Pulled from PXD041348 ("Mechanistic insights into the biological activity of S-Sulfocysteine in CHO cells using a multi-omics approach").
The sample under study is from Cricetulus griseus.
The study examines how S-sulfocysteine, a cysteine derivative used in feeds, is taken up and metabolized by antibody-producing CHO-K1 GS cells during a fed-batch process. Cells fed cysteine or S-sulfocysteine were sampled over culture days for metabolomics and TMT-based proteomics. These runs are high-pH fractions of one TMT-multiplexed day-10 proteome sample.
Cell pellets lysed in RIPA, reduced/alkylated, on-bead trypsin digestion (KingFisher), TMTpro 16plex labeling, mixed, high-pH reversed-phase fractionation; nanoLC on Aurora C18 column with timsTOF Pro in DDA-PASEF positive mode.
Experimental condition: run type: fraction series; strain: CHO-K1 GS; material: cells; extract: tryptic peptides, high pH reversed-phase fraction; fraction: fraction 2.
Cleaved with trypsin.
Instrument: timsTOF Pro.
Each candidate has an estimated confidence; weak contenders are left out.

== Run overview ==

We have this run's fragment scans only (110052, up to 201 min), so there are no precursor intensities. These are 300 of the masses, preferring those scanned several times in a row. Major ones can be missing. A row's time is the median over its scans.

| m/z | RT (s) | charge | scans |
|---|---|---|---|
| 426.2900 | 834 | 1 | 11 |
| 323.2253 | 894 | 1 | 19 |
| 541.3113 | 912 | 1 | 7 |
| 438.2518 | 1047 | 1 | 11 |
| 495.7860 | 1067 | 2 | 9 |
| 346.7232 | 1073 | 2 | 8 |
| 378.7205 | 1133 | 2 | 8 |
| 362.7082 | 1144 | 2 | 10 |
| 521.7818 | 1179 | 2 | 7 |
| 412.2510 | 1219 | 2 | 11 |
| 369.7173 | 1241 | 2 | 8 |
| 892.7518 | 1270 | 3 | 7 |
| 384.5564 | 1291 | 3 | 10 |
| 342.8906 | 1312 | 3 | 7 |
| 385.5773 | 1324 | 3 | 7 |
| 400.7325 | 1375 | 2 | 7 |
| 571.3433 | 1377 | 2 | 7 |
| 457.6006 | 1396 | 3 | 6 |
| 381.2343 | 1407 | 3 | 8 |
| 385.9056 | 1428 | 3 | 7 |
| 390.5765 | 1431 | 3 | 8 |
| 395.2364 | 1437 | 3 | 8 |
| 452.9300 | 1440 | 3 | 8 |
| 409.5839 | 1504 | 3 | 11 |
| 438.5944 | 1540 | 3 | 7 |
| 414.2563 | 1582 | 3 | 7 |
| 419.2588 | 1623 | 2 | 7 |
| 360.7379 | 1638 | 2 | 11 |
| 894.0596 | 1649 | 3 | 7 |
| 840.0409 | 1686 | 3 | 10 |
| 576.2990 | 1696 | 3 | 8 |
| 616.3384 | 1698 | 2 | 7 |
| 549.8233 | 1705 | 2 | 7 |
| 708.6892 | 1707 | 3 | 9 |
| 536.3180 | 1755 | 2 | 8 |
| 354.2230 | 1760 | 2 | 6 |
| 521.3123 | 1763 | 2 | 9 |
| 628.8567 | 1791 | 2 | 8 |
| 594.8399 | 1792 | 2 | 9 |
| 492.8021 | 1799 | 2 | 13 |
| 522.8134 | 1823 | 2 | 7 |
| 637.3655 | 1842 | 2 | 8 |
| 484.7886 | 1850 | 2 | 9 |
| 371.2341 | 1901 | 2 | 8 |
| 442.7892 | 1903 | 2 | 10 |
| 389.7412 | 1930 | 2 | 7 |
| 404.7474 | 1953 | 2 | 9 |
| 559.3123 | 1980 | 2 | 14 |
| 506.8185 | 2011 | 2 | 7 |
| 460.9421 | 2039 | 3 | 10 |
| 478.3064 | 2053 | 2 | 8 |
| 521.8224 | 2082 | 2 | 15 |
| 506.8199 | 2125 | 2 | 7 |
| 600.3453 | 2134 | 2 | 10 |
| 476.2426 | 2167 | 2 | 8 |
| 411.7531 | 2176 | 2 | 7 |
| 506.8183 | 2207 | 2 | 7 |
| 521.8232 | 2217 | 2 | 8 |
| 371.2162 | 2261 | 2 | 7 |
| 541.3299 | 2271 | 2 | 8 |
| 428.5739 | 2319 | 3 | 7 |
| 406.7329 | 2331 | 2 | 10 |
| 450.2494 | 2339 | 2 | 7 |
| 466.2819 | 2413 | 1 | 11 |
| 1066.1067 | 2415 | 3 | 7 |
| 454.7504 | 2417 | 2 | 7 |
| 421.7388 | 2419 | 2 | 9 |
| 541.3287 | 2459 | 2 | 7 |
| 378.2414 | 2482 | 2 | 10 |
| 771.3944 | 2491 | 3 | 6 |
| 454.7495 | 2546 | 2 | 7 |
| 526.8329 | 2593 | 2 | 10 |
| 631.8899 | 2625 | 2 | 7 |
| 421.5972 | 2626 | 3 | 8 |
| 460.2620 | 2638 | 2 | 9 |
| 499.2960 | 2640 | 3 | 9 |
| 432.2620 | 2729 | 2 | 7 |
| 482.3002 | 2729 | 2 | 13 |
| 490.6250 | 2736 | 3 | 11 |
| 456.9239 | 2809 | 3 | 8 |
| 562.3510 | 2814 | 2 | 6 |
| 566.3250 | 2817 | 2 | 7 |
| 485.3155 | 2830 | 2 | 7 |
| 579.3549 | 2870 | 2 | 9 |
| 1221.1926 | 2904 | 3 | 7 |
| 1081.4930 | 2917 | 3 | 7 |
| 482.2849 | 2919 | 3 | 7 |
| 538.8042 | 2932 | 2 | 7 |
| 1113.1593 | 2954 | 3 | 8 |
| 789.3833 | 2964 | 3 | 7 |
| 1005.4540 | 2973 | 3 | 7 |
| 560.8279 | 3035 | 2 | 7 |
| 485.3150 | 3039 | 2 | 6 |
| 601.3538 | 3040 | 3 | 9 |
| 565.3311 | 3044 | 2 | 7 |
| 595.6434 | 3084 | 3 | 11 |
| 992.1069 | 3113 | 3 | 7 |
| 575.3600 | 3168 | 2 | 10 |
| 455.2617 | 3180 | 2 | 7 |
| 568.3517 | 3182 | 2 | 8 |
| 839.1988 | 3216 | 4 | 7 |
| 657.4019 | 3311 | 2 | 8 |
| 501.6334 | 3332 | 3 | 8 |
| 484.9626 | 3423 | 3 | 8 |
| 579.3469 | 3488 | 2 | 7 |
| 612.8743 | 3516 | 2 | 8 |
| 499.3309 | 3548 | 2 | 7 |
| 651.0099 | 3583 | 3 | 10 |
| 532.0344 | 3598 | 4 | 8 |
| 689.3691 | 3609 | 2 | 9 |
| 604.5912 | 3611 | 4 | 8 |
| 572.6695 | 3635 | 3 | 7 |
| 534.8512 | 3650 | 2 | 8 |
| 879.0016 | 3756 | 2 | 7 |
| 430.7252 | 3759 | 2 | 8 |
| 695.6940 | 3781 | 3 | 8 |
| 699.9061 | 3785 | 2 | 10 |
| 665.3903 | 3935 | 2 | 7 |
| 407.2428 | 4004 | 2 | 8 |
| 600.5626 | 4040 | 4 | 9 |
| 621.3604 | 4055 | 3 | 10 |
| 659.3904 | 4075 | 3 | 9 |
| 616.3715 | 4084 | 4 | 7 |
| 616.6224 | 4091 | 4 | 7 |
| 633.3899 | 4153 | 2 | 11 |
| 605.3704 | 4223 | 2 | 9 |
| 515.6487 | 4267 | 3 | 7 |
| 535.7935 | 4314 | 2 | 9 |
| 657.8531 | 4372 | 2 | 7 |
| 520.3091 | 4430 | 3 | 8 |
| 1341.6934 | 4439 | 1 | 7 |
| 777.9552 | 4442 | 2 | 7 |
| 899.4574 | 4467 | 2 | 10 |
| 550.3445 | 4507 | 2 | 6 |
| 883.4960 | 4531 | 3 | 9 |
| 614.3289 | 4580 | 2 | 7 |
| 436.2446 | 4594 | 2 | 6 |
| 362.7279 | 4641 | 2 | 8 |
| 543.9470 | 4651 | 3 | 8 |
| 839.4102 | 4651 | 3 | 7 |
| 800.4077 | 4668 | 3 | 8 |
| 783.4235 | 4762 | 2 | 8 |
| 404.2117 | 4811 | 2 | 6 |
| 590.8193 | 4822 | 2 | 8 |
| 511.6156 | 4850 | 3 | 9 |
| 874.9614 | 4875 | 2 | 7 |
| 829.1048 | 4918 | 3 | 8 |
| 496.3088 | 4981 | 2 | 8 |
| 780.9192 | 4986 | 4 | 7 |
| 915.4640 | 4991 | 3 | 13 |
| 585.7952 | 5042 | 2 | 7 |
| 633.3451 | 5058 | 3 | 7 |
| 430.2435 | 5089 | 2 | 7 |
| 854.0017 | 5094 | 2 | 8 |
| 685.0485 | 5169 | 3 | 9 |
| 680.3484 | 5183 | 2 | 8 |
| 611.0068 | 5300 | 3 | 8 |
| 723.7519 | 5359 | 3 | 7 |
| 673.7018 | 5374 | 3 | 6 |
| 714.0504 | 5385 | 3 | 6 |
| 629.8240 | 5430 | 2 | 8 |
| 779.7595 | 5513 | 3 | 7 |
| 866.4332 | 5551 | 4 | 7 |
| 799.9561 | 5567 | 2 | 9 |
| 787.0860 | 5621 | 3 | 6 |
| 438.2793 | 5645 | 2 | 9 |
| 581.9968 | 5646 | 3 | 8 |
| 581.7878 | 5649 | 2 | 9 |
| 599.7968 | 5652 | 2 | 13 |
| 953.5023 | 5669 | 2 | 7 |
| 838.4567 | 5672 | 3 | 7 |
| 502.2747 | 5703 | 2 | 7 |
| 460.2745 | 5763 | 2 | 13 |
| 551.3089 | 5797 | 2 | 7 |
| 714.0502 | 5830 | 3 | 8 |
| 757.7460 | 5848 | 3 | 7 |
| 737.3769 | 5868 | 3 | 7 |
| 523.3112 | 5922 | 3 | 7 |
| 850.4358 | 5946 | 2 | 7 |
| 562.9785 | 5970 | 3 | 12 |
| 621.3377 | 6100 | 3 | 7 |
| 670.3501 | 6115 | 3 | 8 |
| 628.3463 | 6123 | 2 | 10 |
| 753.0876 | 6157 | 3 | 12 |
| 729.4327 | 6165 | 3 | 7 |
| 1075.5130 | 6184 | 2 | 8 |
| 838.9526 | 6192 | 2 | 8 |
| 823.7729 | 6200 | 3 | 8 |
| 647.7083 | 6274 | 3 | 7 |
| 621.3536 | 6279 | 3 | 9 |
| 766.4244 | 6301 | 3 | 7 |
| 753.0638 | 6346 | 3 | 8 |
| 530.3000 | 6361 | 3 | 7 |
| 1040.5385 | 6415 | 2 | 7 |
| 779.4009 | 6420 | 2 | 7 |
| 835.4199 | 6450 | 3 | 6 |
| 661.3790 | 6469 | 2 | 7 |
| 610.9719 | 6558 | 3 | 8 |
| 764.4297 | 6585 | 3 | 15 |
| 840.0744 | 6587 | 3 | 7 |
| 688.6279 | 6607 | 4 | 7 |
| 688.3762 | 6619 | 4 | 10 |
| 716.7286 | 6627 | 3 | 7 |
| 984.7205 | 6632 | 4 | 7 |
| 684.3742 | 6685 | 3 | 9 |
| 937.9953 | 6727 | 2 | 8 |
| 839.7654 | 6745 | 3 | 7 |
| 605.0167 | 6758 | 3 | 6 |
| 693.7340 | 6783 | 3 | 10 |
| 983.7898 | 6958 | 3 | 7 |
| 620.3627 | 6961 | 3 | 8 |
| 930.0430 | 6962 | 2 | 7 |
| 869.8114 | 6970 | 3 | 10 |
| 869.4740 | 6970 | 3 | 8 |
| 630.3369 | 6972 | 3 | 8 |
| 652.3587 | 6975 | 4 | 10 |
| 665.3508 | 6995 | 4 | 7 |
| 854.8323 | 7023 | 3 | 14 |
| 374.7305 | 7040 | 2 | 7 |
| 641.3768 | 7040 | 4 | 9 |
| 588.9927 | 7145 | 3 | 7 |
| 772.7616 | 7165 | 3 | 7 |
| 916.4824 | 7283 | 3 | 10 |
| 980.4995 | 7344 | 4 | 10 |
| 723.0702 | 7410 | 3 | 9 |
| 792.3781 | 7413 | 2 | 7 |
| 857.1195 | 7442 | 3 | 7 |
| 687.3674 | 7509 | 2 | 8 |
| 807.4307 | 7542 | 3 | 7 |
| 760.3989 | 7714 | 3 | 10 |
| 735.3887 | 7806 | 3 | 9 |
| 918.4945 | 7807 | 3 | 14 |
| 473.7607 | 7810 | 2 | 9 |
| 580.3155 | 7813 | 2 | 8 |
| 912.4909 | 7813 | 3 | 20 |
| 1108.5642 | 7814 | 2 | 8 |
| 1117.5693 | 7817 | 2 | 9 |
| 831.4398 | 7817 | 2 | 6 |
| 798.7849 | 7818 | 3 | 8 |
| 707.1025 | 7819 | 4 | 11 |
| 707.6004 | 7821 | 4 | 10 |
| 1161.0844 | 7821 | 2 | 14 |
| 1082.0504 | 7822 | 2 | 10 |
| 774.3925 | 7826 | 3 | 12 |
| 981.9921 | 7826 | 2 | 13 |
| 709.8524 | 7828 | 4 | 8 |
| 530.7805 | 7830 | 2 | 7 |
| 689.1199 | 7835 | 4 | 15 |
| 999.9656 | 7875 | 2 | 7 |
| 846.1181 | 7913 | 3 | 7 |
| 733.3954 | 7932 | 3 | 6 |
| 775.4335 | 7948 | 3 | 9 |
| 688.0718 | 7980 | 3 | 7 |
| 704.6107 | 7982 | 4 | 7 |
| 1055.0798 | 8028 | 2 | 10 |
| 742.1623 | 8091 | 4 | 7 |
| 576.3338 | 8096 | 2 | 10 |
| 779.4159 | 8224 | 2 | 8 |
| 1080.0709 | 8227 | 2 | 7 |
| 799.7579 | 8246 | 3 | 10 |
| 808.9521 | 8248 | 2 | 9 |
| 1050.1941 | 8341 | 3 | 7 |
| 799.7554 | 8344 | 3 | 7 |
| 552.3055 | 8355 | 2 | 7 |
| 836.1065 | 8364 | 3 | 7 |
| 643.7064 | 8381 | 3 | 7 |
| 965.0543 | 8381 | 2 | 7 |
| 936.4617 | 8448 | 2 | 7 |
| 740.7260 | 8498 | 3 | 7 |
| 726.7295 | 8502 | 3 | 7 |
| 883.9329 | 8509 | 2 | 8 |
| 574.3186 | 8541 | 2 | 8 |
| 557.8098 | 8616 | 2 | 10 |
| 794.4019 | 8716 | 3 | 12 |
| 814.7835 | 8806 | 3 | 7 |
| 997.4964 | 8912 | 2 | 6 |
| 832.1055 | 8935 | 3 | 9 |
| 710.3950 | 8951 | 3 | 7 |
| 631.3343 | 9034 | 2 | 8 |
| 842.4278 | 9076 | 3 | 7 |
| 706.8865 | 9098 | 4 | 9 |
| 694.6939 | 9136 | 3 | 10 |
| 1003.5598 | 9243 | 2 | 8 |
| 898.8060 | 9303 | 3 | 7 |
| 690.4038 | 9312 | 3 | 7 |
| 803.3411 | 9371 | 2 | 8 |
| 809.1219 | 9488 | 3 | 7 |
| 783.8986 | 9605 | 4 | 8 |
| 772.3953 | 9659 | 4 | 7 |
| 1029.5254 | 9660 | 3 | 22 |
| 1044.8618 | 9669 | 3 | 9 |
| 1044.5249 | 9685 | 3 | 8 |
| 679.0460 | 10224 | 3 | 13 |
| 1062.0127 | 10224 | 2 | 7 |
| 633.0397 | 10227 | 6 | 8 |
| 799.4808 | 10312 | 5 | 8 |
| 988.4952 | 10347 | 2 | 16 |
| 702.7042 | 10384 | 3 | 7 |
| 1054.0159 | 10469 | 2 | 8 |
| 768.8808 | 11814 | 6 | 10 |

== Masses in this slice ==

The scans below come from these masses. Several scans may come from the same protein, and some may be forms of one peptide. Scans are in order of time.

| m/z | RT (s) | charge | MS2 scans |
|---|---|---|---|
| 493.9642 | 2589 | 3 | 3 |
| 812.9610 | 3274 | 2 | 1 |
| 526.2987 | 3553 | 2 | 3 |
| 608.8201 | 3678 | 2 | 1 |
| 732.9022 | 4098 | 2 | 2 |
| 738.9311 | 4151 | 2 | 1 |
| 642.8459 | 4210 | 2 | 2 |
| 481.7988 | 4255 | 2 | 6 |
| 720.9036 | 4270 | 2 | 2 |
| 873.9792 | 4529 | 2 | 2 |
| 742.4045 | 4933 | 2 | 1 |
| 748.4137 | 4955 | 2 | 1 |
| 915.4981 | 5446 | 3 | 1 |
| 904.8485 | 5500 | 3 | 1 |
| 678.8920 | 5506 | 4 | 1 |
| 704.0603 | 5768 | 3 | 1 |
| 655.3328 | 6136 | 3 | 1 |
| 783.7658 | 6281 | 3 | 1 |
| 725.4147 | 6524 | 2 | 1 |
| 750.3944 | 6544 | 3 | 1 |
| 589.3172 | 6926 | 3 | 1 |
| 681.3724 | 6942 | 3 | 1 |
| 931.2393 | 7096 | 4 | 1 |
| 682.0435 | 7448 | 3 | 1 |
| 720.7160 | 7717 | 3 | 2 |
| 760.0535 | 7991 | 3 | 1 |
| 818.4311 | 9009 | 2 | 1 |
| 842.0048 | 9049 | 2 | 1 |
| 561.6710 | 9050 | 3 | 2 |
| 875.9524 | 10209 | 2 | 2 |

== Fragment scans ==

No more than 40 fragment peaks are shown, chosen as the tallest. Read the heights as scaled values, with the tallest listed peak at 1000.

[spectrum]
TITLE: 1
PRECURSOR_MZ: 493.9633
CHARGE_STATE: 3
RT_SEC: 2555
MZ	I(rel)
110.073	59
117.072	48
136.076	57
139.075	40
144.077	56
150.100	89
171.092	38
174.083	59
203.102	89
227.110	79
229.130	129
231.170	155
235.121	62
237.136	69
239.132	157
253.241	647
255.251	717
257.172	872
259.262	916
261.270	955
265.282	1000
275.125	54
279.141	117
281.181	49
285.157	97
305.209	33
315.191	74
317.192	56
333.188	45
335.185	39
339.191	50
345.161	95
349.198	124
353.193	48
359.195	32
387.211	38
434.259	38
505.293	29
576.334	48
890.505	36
Ion assignments: -
Proposed peptides: unassigned

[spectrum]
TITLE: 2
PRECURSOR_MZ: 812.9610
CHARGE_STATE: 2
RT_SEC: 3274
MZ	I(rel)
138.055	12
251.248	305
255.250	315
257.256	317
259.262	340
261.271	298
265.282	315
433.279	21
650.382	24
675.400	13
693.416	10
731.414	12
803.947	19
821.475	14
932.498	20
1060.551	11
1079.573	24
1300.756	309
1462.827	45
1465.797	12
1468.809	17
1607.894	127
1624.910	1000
Ion assignments:
693.416,y3
821.475,y4
1079.573,y6
433.279,b1
675.400,b3
932.498,b5
1060.551,b6
803.947,p-H2O++
1624.910,p
Proposed peptides:
* (tmtpro)-QIEEQQNK(tmtpro) (prob. 0.90)

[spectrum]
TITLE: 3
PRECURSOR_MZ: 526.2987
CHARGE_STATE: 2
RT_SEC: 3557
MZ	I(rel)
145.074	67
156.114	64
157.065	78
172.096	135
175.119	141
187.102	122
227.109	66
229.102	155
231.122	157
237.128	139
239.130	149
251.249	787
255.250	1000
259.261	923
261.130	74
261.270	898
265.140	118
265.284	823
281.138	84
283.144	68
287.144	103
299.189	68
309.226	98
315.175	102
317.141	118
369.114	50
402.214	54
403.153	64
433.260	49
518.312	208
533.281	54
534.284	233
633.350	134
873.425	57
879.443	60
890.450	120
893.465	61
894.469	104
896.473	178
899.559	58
Ion assignments: -
Proposed peptides: not identified

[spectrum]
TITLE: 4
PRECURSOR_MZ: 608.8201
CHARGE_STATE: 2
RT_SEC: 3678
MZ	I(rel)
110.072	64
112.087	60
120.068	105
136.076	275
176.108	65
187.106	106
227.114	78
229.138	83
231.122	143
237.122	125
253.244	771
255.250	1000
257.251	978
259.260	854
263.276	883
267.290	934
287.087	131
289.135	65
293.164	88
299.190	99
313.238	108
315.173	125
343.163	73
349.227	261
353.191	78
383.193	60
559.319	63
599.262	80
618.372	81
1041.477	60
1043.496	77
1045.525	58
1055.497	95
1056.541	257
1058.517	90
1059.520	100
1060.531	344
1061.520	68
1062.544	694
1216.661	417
Ion assignments:
599.262,y4
618.372,b3
112.087,R-NH3 immonium
136.076,Y immonium
Proposed peptides:
* (tmtpro)-AIEC(cam)YTR (prob. 0.60)

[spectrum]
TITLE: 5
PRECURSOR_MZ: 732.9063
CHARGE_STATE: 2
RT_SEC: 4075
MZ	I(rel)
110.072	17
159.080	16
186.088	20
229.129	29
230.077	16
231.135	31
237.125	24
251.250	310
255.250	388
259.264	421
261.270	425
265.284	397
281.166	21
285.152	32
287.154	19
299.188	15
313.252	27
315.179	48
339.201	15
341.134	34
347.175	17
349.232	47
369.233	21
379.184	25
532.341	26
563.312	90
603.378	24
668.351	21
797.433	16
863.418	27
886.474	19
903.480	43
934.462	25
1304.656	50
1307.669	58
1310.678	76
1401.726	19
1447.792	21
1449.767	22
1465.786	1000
Ion assignments:
668.351,b3
Proposed peptides:
* (tmtpro)-EAYQSMK(tmtpro) (prob. 0.60)

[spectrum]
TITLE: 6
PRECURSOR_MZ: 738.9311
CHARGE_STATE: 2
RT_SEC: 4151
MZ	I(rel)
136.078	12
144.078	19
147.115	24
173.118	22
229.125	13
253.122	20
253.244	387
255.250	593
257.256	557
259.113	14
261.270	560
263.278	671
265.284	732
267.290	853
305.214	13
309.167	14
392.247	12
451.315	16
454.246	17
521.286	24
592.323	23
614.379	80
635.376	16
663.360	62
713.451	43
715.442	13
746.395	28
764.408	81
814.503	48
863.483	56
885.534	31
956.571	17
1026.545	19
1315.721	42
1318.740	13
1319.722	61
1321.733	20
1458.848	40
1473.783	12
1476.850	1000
Ion assignments:
451.315,y1
614.379,y2
713.451,y3
814.503,y4
885.534,y5
956.571,y6
392.247,b1
521.286,b2
592.323,b3
663.360,b4
764.408,b5
863.483,b6
1026.545,b7
746.395,b5-H2O
1476.850,p
136.078,Y immonium
305.214,whole tag
Proposed peptides:
* (tmtpro)-SEAATVYK(tmtpro) (prob. 0.90)

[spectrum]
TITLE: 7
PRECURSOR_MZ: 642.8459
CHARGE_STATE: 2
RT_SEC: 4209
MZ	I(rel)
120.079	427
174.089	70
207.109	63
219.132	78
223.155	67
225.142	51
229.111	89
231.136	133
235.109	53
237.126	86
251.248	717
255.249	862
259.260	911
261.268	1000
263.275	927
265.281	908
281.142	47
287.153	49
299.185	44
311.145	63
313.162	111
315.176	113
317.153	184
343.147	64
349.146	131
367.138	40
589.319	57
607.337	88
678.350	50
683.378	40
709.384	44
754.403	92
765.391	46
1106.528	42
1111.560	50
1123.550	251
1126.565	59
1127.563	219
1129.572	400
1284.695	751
Ion assignments:
678.350,y5
765.391,y6
607.337,b3
754.403,b4
589.319,b3-H2O
1284.695,p
120.079,F immonium
Proposed peptides:
* (tmtpro)-TNSFLNER (prob. 0.90)

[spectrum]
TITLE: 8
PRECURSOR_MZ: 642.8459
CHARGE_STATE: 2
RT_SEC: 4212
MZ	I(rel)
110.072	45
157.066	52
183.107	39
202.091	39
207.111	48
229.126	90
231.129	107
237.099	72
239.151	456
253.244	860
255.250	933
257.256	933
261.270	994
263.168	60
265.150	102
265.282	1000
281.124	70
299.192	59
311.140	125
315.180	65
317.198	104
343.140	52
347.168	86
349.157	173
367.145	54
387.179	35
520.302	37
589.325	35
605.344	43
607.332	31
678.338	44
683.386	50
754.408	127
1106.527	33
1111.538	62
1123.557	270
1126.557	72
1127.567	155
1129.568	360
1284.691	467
Ion assignments:
520.302,b2
607.332,b3
754.408,b4
589.325,b3-H2O
1284.691,p
Proposed peptides:
* (tmtpro)-TNSFLNER (prob. 0.90)

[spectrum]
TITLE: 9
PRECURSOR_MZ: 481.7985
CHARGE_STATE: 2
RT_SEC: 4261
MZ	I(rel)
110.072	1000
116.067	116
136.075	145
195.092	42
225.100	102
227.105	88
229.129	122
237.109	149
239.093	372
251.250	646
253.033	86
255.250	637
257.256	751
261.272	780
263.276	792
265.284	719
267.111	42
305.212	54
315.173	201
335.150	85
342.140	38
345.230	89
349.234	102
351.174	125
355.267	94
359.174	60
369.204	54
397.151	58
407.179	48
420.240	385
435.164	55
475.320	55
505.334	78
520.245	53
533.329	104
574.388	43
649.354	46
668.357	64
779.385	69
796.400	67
Ion assignments: -
Proposed peptides: no peptide assigned

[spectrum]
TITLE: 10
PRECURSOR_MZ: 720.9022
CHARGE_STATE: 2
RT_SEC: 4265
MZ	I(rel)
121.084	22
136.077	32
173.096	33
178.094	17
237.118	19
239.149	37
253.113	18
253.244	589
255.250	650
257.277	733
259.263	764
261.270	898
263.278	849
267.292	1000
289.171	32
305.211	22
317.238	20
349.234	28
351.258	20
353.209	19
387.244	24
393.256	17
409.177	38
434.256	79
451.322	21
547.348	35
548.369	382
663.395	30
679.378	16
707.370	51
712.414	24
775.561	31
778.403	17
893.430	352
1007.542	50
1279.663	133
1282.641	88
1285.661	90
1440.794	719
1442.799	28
Ion assignments:
451.322,y1
548.369,y2
663.395,y3
1007.542,y6
434.256,b1
547.348,b2
707.370,b3
778.403,b4
893.430,b5
679.378,a3
1440.794,p
305.211,whole tag
Proposed peptides:
* (tmtpro)-EIC(cam)ADPK(tmtpro) (prob. 0.90)

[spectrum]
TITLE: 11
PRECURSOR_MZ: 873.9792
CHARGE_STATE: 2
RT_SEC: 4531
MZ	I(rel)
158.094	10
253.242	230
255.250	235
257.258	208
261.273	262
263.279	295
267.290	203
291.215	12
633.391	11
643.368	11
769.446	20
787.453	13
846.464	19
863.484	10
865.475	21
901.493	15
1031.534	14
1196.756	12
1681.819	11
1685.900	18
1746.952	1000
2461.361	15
Ion assignments:
901.493,y5
846.464,b5
643.368,b3-H2O
633.391,a3
865.475,p-NH3++
1746.952,p
Proposed peptides:
* (tmtpro)-QEVGQSFSEK(tmtpro) (prob. 0.60)

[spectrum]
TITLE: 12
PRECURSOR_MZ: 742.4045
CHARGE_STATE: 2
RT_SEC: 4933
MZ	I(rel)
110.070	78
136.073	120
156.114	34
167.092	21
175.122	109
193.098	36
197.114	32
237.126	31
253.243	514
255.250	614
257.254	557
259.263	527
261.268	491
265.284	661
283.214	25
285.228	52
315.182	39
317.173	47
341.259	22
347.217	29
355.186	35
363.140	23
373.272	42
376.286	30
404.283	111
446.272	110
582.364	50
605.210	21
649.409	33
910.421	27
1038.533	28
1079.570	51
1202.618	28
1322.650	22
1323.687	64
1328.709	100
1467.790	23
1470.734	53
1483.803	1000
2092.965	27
Ion assignments: -
Proposed peptides: unknown

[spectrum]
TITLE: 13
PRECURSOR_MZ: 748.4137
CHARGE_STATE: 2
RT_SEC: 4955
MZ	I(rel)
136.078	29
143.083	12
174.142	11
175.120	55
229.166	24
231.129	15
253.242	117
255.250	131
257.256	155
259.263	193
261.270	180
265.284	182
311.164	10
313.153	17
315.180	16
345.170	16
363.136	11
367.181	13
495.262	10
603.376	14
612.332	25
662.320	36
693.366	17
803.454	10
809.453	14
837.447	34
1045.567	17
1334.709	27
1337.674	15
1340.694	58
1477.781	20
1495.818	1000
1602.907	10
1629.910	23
Ion assignments:
175.120,y1
693.366,y5
603.376,b3
803.454,b5
1045.567,b7
1495.818,p
136.078,Y immonium
Proposed peptides:
* (tmtpro)-NLAAENQYLR (prob. 0.90)

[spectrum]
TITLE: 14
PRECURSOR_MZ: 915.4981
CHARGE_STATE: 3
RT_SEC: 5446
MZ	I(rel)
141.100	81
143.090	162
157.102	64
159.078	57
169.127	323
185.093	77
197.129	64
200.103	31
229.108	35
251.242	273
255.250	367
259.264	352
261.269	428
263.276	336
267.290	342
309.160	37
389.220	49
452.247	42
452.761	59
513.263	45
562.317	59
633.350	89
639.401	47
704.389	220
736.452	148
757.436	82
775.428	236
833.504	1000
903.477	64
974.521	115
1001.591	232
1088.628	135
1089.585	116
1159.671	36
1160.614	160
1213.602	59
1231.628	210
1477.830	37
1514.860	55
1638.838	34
Ion assignments:
639.401,y3
736.452,y4
833.504,y5
1001.591,y7
1088.628,y8
1159.671,y9
757.436,y13++
562.317,b3
633.350,b4
704.389,b5
775.428,b6
903.477,b7
974.521,b8
1231.628,b11
1213.602,b11-H2O
1638.838,b16-H2O
159.078,internal AS
185.093,internal SP
197.129,internal PV
200.103,internal AQ
513.263,internal PVASAS
Proposed peptides:
* (tmtpro)-DAAAAAQADAAPVASASPAPPSTK(tmtpro) (prob. 0.99)

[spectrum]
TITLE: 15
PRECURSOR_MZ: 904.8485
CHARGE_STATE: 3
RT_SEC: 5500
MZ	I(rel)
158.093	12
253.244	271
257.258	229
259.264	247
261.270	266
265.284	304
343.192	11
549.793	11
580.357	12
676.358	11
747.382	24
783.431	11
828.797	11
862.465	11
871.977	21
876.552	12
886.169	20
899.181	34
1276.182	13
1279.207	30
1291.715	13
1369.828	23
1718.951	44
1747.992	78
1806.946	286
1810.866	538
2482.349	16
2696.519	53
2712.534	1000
Ion assignments:
580.357,y2
1369.828,y6
676.358,b3
747.382,b4
899.181,p-NH3+++
2712.534,p
Proposed peptides:
* (tmtpro)-ENQALQQNLEVEK(tmtpro)EK(tmtpro) (prob. 0.90)

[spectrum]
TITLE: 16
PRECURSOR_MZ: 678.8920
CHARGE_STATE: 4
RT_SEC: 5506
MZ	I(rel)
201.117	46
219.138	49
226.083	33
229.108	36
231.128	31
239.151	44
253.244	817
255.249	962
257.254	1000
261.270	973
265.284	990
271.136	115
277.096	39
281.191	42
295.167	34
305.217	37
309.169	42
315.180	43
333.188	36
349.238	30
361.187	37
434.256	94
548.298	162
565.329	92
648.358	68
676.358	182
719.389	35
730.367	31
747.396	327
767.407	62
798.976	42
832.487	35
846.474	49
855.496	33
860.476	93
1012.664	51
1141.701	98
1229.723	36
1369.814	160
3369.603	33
The same neutral mass as scan 15, in a different charge state and at about the same time. The peaks in common include that scan's b3, b4 and y6.
Ion assignments:
1012.664,y3
1141.701,y4
1369.814,y6
798.976,y8++
434.256,b1
548.298,b2
676.358,b3
747.396,b4
860.476,b5
730.367,b4-NH3
648.358,a3
832.487,a5
Proposed peptides:
* (tmtpro)-ENQALQQNLEVEK(tmtpro)EK(tmtpro) (prob. 0.99)

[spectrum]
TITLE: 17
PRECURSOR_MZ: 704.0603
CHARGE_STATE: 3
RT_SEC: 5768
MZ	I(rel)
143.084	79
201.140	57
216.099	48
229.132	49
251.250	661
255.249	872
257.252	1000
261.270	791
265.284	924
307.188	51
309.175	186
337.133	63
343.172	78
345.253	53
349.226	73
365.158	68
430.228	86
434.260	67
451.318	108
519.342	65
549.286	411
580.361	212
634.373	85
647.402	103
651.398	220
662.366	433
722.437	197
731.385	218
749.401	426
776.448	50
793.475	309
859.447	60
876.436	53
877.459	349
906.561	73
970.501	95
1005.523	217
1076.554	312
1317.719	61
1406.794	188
Ion assignments:
451.318,y1
580.361,y2
651.398,y3
722.437,y4
793.475,y5
906.561,y6
434.260,b1
549.286,b2
662.366,b3
749.401,b4
877.459,b5
1005.523,b6
1076.554,b7
1317.719,b9
776.448,y5-NH3
731.385,b4-H2O
859.447,b5-H2O
634.373,a3
216.099,internal SQ
Proposed peptides:
* (tmtpro)-EDLSQQAQLAAAEK(tmtpro) (prob. 0.99)

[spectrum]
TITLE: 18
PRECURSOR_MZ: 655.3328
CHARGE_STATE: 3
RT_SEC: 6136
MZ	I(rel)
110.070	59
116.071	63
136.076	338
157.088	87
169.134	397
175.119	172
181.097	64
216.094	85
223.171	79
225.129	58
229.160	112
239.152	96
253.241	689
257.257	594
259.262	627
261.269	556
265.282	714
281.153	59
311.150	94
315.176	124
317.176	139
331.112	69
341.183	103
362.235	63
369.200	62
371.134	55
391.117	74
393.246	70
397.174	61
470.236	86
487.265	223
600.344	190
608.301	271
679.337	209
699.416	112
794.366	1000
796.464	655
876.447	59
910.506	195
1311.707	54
Ion assignments:
175.119,y1
487.265,y4
600.344,y5
699.416,y6
796.464,y7
910.506,y8
362.235,b1
608.301,b3
679.337,b4
794.366,b5
470.236,y4-NH3
136.076,Y immonium
Proposed peptides:
* (tmtpro)-GMDADPYNPVLPTNR (prob. 0.99)

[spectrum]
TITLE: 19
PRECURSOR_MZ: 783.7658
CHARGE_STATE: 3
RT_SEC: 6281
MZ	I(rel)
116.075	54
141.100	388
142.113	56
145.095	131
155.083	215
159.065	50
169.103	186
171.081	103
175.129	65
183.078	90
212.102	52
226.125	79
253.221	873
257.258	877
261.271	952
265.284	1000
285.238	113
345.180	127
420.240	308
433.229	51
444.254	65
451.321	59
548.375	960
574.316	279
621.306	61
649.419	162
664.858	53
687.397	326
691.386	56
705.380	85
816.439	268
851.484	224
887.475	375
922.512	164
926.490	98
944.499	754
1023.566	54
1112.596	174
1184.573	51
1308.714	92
Ion assignments:
451.321,y1
548.375,y2
649.419,y3
851.484,y5
922.512,y6
1023.566,y7
1308.714,y10
420.240,b1
574.316,b3
687.397,b4
816.439,b5
887.475,b6
944.499,b7
1112.596,b9
926.490,b7-H2O
155.083,internal PG
Proposed peptides:
* (tmtpro)-DPGLEAGPALTTADSTPK(tmtpro) (prob. 0.99)

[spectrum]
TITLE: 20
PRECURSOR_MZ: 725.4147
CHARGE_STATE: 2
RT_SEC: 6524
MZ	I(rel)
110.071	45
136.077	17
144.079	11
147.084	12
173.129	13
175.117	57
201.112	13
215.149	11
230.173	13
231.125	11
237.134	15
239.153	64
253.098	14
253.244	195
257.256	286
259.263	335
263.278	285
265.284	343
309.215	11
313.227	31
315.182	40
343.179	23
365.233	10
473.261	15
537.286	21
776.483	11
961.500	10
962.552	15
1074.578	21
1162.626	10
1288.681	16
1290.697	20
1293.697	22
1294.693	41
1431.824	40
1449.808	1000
Ion assignments:
175.117,y1
961.500,y8
1074.578,y9
776.483,b5
1162.626,b8
Proposed peptides:
* (tmtpro)-ALSSLQEELR (prob. 0.90)

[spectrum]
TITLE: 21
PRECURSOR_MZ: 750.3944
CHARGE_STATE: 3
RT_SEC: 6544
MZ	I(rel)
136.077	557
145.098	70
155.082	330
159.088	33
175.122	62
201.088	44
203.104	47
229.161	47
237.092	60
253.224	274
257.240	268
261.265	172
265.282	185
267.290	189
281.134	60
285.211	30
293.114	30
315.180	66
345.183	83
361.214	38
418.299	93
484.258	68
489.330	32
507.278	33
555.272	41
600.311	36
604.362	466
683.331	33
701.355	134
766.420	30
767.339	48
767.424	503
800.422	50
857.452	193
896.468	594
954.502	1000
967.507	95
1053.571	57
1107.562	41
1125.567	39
Ion assignments:
175.122,y1
600.311,y5
701.355,y6
800.422,y7
857.452,y8
954.502,y9
1053.571,y10
418.299,b1
489.330,b2
604.362,b3
767.424,b4
896.468,b5
967.507,b6
1125.567,b8
1107.562,b8-H2O
155.082,internal PG
201.088,internal EA
293.114,internal YE
136.077,Y immonium
Proposed peptides:
* (tmtpro)-IADYEAASAVPGVTAEQPR (prob. 0.99)

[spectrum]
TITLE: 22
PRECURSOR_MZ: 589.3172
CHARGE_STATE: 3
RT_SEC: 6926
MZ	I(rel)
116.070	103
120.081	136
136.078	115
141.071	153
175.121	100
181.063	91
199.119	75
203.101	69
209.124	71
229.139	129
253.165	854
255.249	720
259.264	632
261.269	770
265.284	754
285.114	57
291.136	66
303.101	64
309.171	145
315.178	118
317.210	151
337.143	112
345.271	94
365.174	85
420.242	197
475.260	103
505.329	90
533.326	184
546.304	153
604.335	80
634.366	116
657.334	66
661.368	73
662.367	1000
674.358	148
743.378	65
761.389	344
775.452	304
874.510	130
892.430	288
Ion assignments:
175.121,y1
475.260,y4
546.304,y5
674.358,y6
761.389,y7
892.430,y8
420.242,b1
533.326,b2
662.367,b3
775.452,b4
657.334,y6-NH3
743.378,y7-H2O
505.329,a2
634.366,a3
Proposed peptides:
* (tmtpro)-DIELVMSQANVSR (prob. 0.99)

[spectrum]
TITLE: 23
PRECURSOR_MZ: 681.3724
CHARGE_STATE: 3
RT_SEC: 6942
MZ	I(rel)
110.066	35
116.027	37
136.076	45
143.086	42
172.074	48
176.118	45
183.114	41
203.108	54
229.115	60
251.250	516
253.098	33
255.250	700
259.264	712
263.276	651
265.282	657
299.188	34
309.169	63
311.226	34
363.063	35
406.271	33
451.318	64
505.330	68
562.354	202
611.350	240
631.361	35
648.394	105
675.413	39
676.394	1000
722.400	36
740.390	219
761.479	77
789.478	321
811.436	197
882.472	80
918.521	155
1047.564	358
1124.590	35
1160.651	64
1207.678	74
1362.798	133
Ion assignments:
451.318,y1
611.350,y2
740.390,y3
811.436,y4
882.472,y5
1124.590,y7
505.330,b2
562.354,b3
676.394,b4
789.478,b5
918.521,b6
1047.564,b7
1160.651,b8
761.479,a5
Proposed peptides:
* (tmtpro)-TVGNIEELAAEC(cam)K(tmtpro) (prob. 0.99)

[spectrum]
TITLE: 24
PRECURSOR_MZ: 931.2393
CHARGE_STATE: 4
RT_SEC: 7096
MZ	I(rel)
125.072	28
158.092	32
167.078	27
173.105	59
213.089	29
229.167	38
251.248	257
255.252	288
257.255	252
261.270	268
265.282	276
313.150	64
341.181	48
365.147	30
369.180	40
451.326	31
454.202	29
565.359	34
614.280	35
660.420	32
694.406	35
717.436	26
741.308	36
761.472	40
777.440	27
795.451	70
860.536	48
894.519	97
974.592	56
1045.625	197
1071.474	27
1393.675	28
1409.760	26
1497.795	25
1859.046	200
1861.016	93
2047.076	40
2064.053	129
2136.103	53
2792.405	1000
Ion assignments:
451.326,y1
565.359,y2
694.406,y3
795.451,y4
894.519,y5
2064.053,y17
660.420,b3
761.472,b4
860.536,b5
974.592,b6
1045.625,b7
777.440,y4-H2O
Proposed peptides:
* (tmtpro)-LIETVNAPDSTAAAPQSNQADSTAAVVTENK(tmtpro) (prob. 0.90)

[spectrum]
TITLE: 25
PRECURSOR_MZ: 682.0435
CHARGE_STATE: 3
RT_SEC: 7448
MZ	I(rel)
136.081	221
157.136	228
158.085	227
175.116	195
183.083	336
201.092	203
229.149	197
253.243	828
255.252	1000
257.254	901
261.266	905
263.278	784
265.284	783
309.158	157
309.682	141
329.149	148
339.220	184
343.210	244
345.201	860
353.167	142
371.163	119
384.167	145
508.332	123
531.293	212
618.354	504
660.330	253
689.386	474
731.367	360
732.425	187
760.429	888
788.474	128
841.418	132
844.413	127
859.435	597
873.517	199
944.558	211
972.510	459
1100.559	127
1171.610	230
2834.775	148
Ion assignments:
175.116,y1
531.293,y4
660.330,y5
731.367,y6
859.435,y7
972.510,y8
1100.559,y9
1171.610,y10
618.354,b3
689.386,b4
760.429,b5
873.517,b6
944.558,b7
201.092,y3-NH3++
841.418,y7-H2O
329.149,internal QAE
Proposed peptides:
* (tmtpro)-QGQAALAQLQAELNER (prob. 0.99)

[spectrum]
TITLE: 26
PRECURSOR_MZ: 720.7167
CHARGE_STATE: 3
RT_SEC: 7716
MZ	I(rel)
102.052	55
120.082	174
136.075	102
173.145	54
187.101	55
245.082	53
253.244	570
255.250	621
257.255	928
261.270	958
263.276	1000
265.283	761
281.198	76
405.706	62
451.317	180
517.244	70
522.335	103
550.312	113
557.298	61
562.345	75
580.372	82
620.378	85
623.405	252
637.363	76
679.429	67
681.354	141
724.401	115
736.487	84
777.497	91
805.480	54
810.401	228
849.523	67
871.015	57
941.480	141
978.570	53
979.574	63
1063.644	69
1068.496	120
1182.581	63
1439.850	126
Ion assignments:
451.317,y1
623.405,y3
736.487,y4
979.574,y6
550.312,b3
681.354,b4
810.401,b5
1068.496,b7
Proposed peptides:
* (tmtpro)-GSTMEEELENITAK(tmtpro) (prob. 0.90)

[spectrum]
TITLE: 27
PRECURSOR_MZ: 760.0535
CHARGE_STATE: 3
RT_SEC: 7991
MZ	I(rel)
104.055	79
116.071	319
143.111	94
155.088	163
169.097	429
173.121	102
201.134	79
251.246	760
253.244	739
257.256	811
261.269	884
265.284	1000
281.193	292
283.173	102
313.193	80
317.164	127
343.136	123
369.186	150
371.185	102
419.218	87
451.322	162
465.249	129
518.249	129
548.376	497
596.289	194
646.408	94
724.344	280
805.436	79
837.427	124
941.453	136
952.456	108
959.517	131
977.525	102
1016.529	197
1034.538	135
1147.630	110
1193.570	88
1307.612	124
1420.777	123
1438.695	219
Ion assignments:
116.071,y1
465.249,b1
596.289,b2
724.344,b3
837.427,b4
952.456,b5
1438.695,b10
1193.570,b8-H2O
1307.612,b9-H2O
104.055,M immonium
Proposed peptides:
* (tmtpro)-C(cam)MQLDTTGNLVPAETVQP (prob. 0.90)
Likely co-fragmented peptide: (tmtpro)-VEGTNATGIEEIVIPK(tmtpro) (3+, m/z 760.11): y1 451.322, y2 548.376, b5 805.436, b7 977.525, b8 1034.538, b9 1147.630

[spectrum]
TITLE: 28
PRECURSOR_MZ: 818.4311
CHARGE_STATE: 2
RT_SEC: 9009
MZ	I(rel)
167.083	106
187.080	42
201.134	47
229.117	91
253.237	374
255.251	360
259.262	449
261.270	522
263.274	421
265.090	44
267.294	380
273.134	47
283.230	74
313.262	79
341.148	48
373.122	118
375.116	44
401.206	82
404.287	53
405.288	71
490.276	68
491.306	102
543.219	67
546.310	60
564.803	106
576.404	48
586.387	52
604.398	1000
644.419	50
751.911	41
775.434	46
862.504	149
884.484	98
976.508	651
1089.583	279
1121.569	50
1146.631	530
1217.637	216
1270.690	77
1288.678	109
Ion assignments:
404.287,b1
491.306,b2
604.398,b3
976.508,b6
1089.583,b7
1146.631,b8
1217.637,b9
1288.678,b10
401.206,y4-H2O
586.387,b3-H2O
1270.690,b10-H2O
576.404,a3
229.117,internal DL
543.219,internal PC(cam)DLG
Proposed peptides:
* (tmtpro)-VSLPC(cam)DLGAALTD (prob. 0.99)

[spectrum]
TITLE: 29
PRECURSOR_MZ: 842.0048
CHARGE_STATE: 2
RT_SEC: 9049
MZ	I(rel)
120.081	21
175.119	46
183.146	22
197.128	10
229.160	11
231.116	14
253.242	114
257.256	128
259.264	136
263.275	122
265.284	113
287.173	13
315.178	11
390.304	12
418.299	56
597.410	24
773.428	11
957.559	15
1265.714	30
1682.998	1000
Ion assignments:
175.119,y1
597.410,y5
1265.714,y11
418.299,b1
957.559,b6
390.304,a1
1682.998,p
Proposed peptides:
* (tmtpro)-LPEELAEVPLIR (prob. 0.90)

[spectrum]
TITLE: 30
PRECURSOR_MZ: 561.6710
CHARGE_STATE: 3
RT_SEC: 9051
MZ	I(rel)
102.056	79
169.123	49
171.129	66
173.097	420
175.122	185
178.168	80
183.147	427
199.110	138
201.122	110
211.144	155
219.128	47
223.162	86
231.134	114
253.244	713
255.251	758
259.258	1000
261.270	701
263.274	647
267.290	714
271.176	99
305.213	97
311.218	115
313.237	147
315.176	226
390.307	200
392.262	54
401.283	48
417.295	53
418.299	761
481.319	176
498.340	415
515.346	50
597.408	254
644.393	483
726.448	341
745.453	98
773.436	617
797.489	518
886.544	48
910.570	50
Same neutral mass as scan 29, in a different charge state and at about the same time. The peaks in common include that scan's b1, y1 and y5.
Ion assignments:
175.122,y1
401.283,y3
498.340,y4
597.408,y5
726.448,y6
797.489,y7
910.570,y8
418.299,b1
515.346,b2
644.393,b3
773.436,b4
271.176,y2-NH3
481.319,y4-NH3
390.307,a1
102.056,E immonium
305.213,whole tag
Proposed peptides:
* (tmtpro)-LPEELAEVPLIR (prob. 0.99)

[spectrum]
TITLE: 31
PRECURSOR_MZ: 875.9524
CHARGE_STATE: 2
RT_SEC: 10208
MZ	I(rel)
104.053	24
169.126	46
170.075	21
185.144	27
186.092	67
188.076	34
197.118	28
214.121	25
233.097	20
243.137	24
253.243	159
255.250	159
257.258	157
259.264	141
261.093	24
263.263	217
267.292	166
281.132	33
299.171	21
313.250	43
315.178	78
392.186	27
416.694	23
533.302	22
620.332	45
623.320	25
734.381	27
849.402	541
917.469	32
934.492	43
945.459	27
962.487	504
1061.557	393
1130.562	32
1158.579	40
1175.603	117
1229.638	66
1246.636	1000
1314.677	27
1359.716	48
Ion assignments:
392.186,y3
533.302,b2
620.332,b3
734.381,b4
849.402,b5
962.487,b6
1061.557,b7
1175.603,b8
1246.636,b9
1359.716,b10
243.137,y2-H2O
945.459,b6-NH3
1158.579,b8-NH3
934.492,a6
214.121,internal VN
233.097,internal ME-CO
261.093,internal ME
299.171,internal NAI
104.053,M immonium
Proposed peptides:
* (tmtpro)-NNSNDIVNAIMEL (prob. 0.99)

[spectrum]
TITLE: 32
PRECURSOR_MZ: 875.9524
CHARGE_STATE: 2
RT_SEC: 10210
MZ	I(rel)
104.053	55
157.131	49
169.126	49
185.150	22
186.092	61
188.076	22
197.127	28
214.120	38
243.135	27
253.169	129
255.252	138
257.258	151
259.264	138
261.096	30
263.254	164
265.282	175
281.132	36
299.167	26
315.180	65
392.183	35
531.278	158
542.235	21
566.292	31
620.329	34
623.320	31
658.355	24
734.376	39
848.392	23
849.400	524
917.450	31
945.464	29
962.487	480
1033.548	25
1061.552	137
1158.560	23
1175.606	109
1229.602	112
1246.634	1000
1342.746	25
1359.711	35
The same precursor as scan 31 and at about the same time. Shared peaks include that scan's b4, b5, b6, b7, b8, b9, b10 and y3.
Ion assignments:
392.183,y3
620.329,b3
734.376,b4
849.400,b5
962.487,b6
1061.552,b7
1175.606,b8
1246.634,b9
1359.711,b10
243.135,y2-H2O
945.464,b6-NH3
1158.560,b8-NH3
1229.602,b9-NH3
214.120,internal VN
104.053,M immonium
Proposed peptides:
* (tmtpro)-NNSNDIVNAIMEL (prob. 0.99)

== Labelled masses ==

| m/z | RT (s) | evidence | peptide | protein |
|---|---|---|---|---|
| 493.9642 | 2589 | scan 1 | unknown | - |
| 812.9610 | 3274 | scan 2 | (tmtpro)-QIEEQQNK(tmtpro) | Rpap3 |
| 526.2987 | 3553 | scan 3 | unknown | - |
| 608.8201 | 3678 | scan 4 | (tmtpro)-AIEC(cam)YTR (uncertain) | Rpap3, if the peptide is right |
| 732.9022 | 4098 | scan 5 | (tmtpro)-EAYQSMK(tmtpro) (uncertain) | Dhrs11, if the peptide is right |
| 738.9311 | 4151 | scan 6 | (tmtpro)-SEAATVYK(tmtpro) | C-C motif chemokine (G3GTT2) |
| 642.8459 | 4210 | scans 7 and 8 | (tmtpro)-TNSFLNER | Ccpg1 |
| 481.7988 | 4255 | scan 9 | unknown | - |
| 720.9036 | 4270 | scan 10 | (tmtpro)-EIC(cam)ADPK(tmtpro) | C-C motif chemokine (G3GTT2) |
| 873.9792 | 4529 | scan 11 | (tmtpro)-QEVGQSFSEK(tmtpro) (uncertain) | Rpap3, if the peptide is right |
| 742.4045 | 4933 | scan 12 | unknown | - |
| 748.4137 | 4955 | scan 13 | (tmtpro)-NLAAENQYLR | Ccpg1 |
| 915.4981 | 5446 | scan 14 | (tmtpro)-DAAAAAQADAAPVASASPAPPSTK(tmtpro) | Tbcc |
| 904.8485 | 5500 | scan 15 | (tmtpro)-ENQALQQNLEVEK(tmtpro)EK(tmtpro) | Ccpg1 |
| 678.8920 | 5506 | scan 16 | (tmtpro)-ENQALQQNLEVEK(tmtpro)EK(tmtpro) | Ccpg1 |
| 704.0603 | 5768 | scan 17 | (tmtpro)-EDLSQQAQLAAAEK(tmtpro) | Nascent polypeptide-associated complex subunit alpha (A0A8C2QLF0) |
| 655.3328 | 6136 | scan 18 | (tmtpro)-GMDADPYNPVLPTNR | Rpap3 |
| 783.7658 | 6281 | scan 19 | (tmtpro)-DPGLEAGPALTTADSTPK(tmtpro) | Dual specificity mitogen-activated protein kinase kinase 7 (A0A061I4V6) |
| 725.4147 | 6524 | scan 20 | (tmtpro)-ALSSLQEELR | Ccpg1 |
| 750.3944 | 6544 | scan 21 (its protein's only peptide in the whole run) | (tmtpro)-IADYEAASAVPGVTAEQPR | Timm10b (rests on one peptide) |
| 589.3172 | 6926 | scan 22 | (tmtpro)-DIELVMSQANVSR | Nascent polypeptide-associated complex subunit alpha (A0A8C2QLF0) |
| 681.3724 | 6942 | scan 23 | (tmtpro)-TVGNIEELAAEC(cam)K(tmtpro) | Dhrs11 |
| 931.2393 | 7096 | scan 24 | (tmtpro)-LIETVNAPDSTAAAPQSNQADSTAAVVTENK(tmtpro) | Rpap3 |
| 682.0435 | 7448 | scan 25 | (tmtpro)-QGQAALAQLQAELNER | Tbcc |
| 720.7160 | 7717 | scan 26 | (tmtpro)-GSTMEEELENITAK(tmtpro) | Pla2g4a |
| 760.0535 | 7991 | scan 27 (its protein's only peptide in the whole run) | (tmtpro)-C(cam)MQLDTTGNLVPAETVQP | Mios (rests on one peptide) |
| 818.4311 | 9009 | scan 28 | (tmtpro)-VSLPC(cam)DLGAALTD | Lrch3 |
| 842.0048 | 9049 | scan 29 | (tmtpro)-LPEELAEVPLIR | Lrch3 |
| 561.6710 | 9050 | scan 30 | (tmtpro)-LPEELAEVPLIR | Lrch3 |
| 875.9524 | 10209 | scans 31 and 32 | (tmtpro)-NNSNDIVNAIMEL | Nascent polypeptide-associated complex subunit alpha (A0A8C2QLF0) |

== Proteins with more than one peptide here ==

- Scans 2, 18 and 24: 3 peptides of RNA polymerase II-associated protein 3 (Rpap3, A0A061IKA8). These scans cover residues 159-173, 272-279 and 443-473 of its 661 residues. Scans 4 and 11 may belong here too.
- Scans 6 and 10: 2 peptides of C-C motif chemokine (LOC100763833, G3GTT2). These scans cover residues 74-80 and 98-105 of its 143 residues.
- Scans 7, 8, 13, 15, 16 and 20: 4 peptides of Cell cycle progression protein 1 isoform X1 (Ccpg1, A0A9J7FRZ5). These scans cover residues 303-312, 321-330 and 351-373 of its 880 residues.
- Scans 14 and 25: 2 peptides of Tubulin-specific chaperone C (Tbcc, A0A3L7IKZ1). These scans cover residues 111-126 and 144-167 of its 340 residues.
- Scans 17, 22, 31 and 32: 3 peptides of Nascent polypeptide-associated complex subunit alpha (LOC100762735, A0A8C2QLF0). These scans cover residues 129-142, 180-192 and 201-213 of its 215 residues.
- Scans 28, 29 and 30: 2 peptides of DISP complex protein LRCH3 isoform X2 (Lrch3, A0A8C2MAL8). These scans cover residues 211-222 and 664-676 of its 779 residues.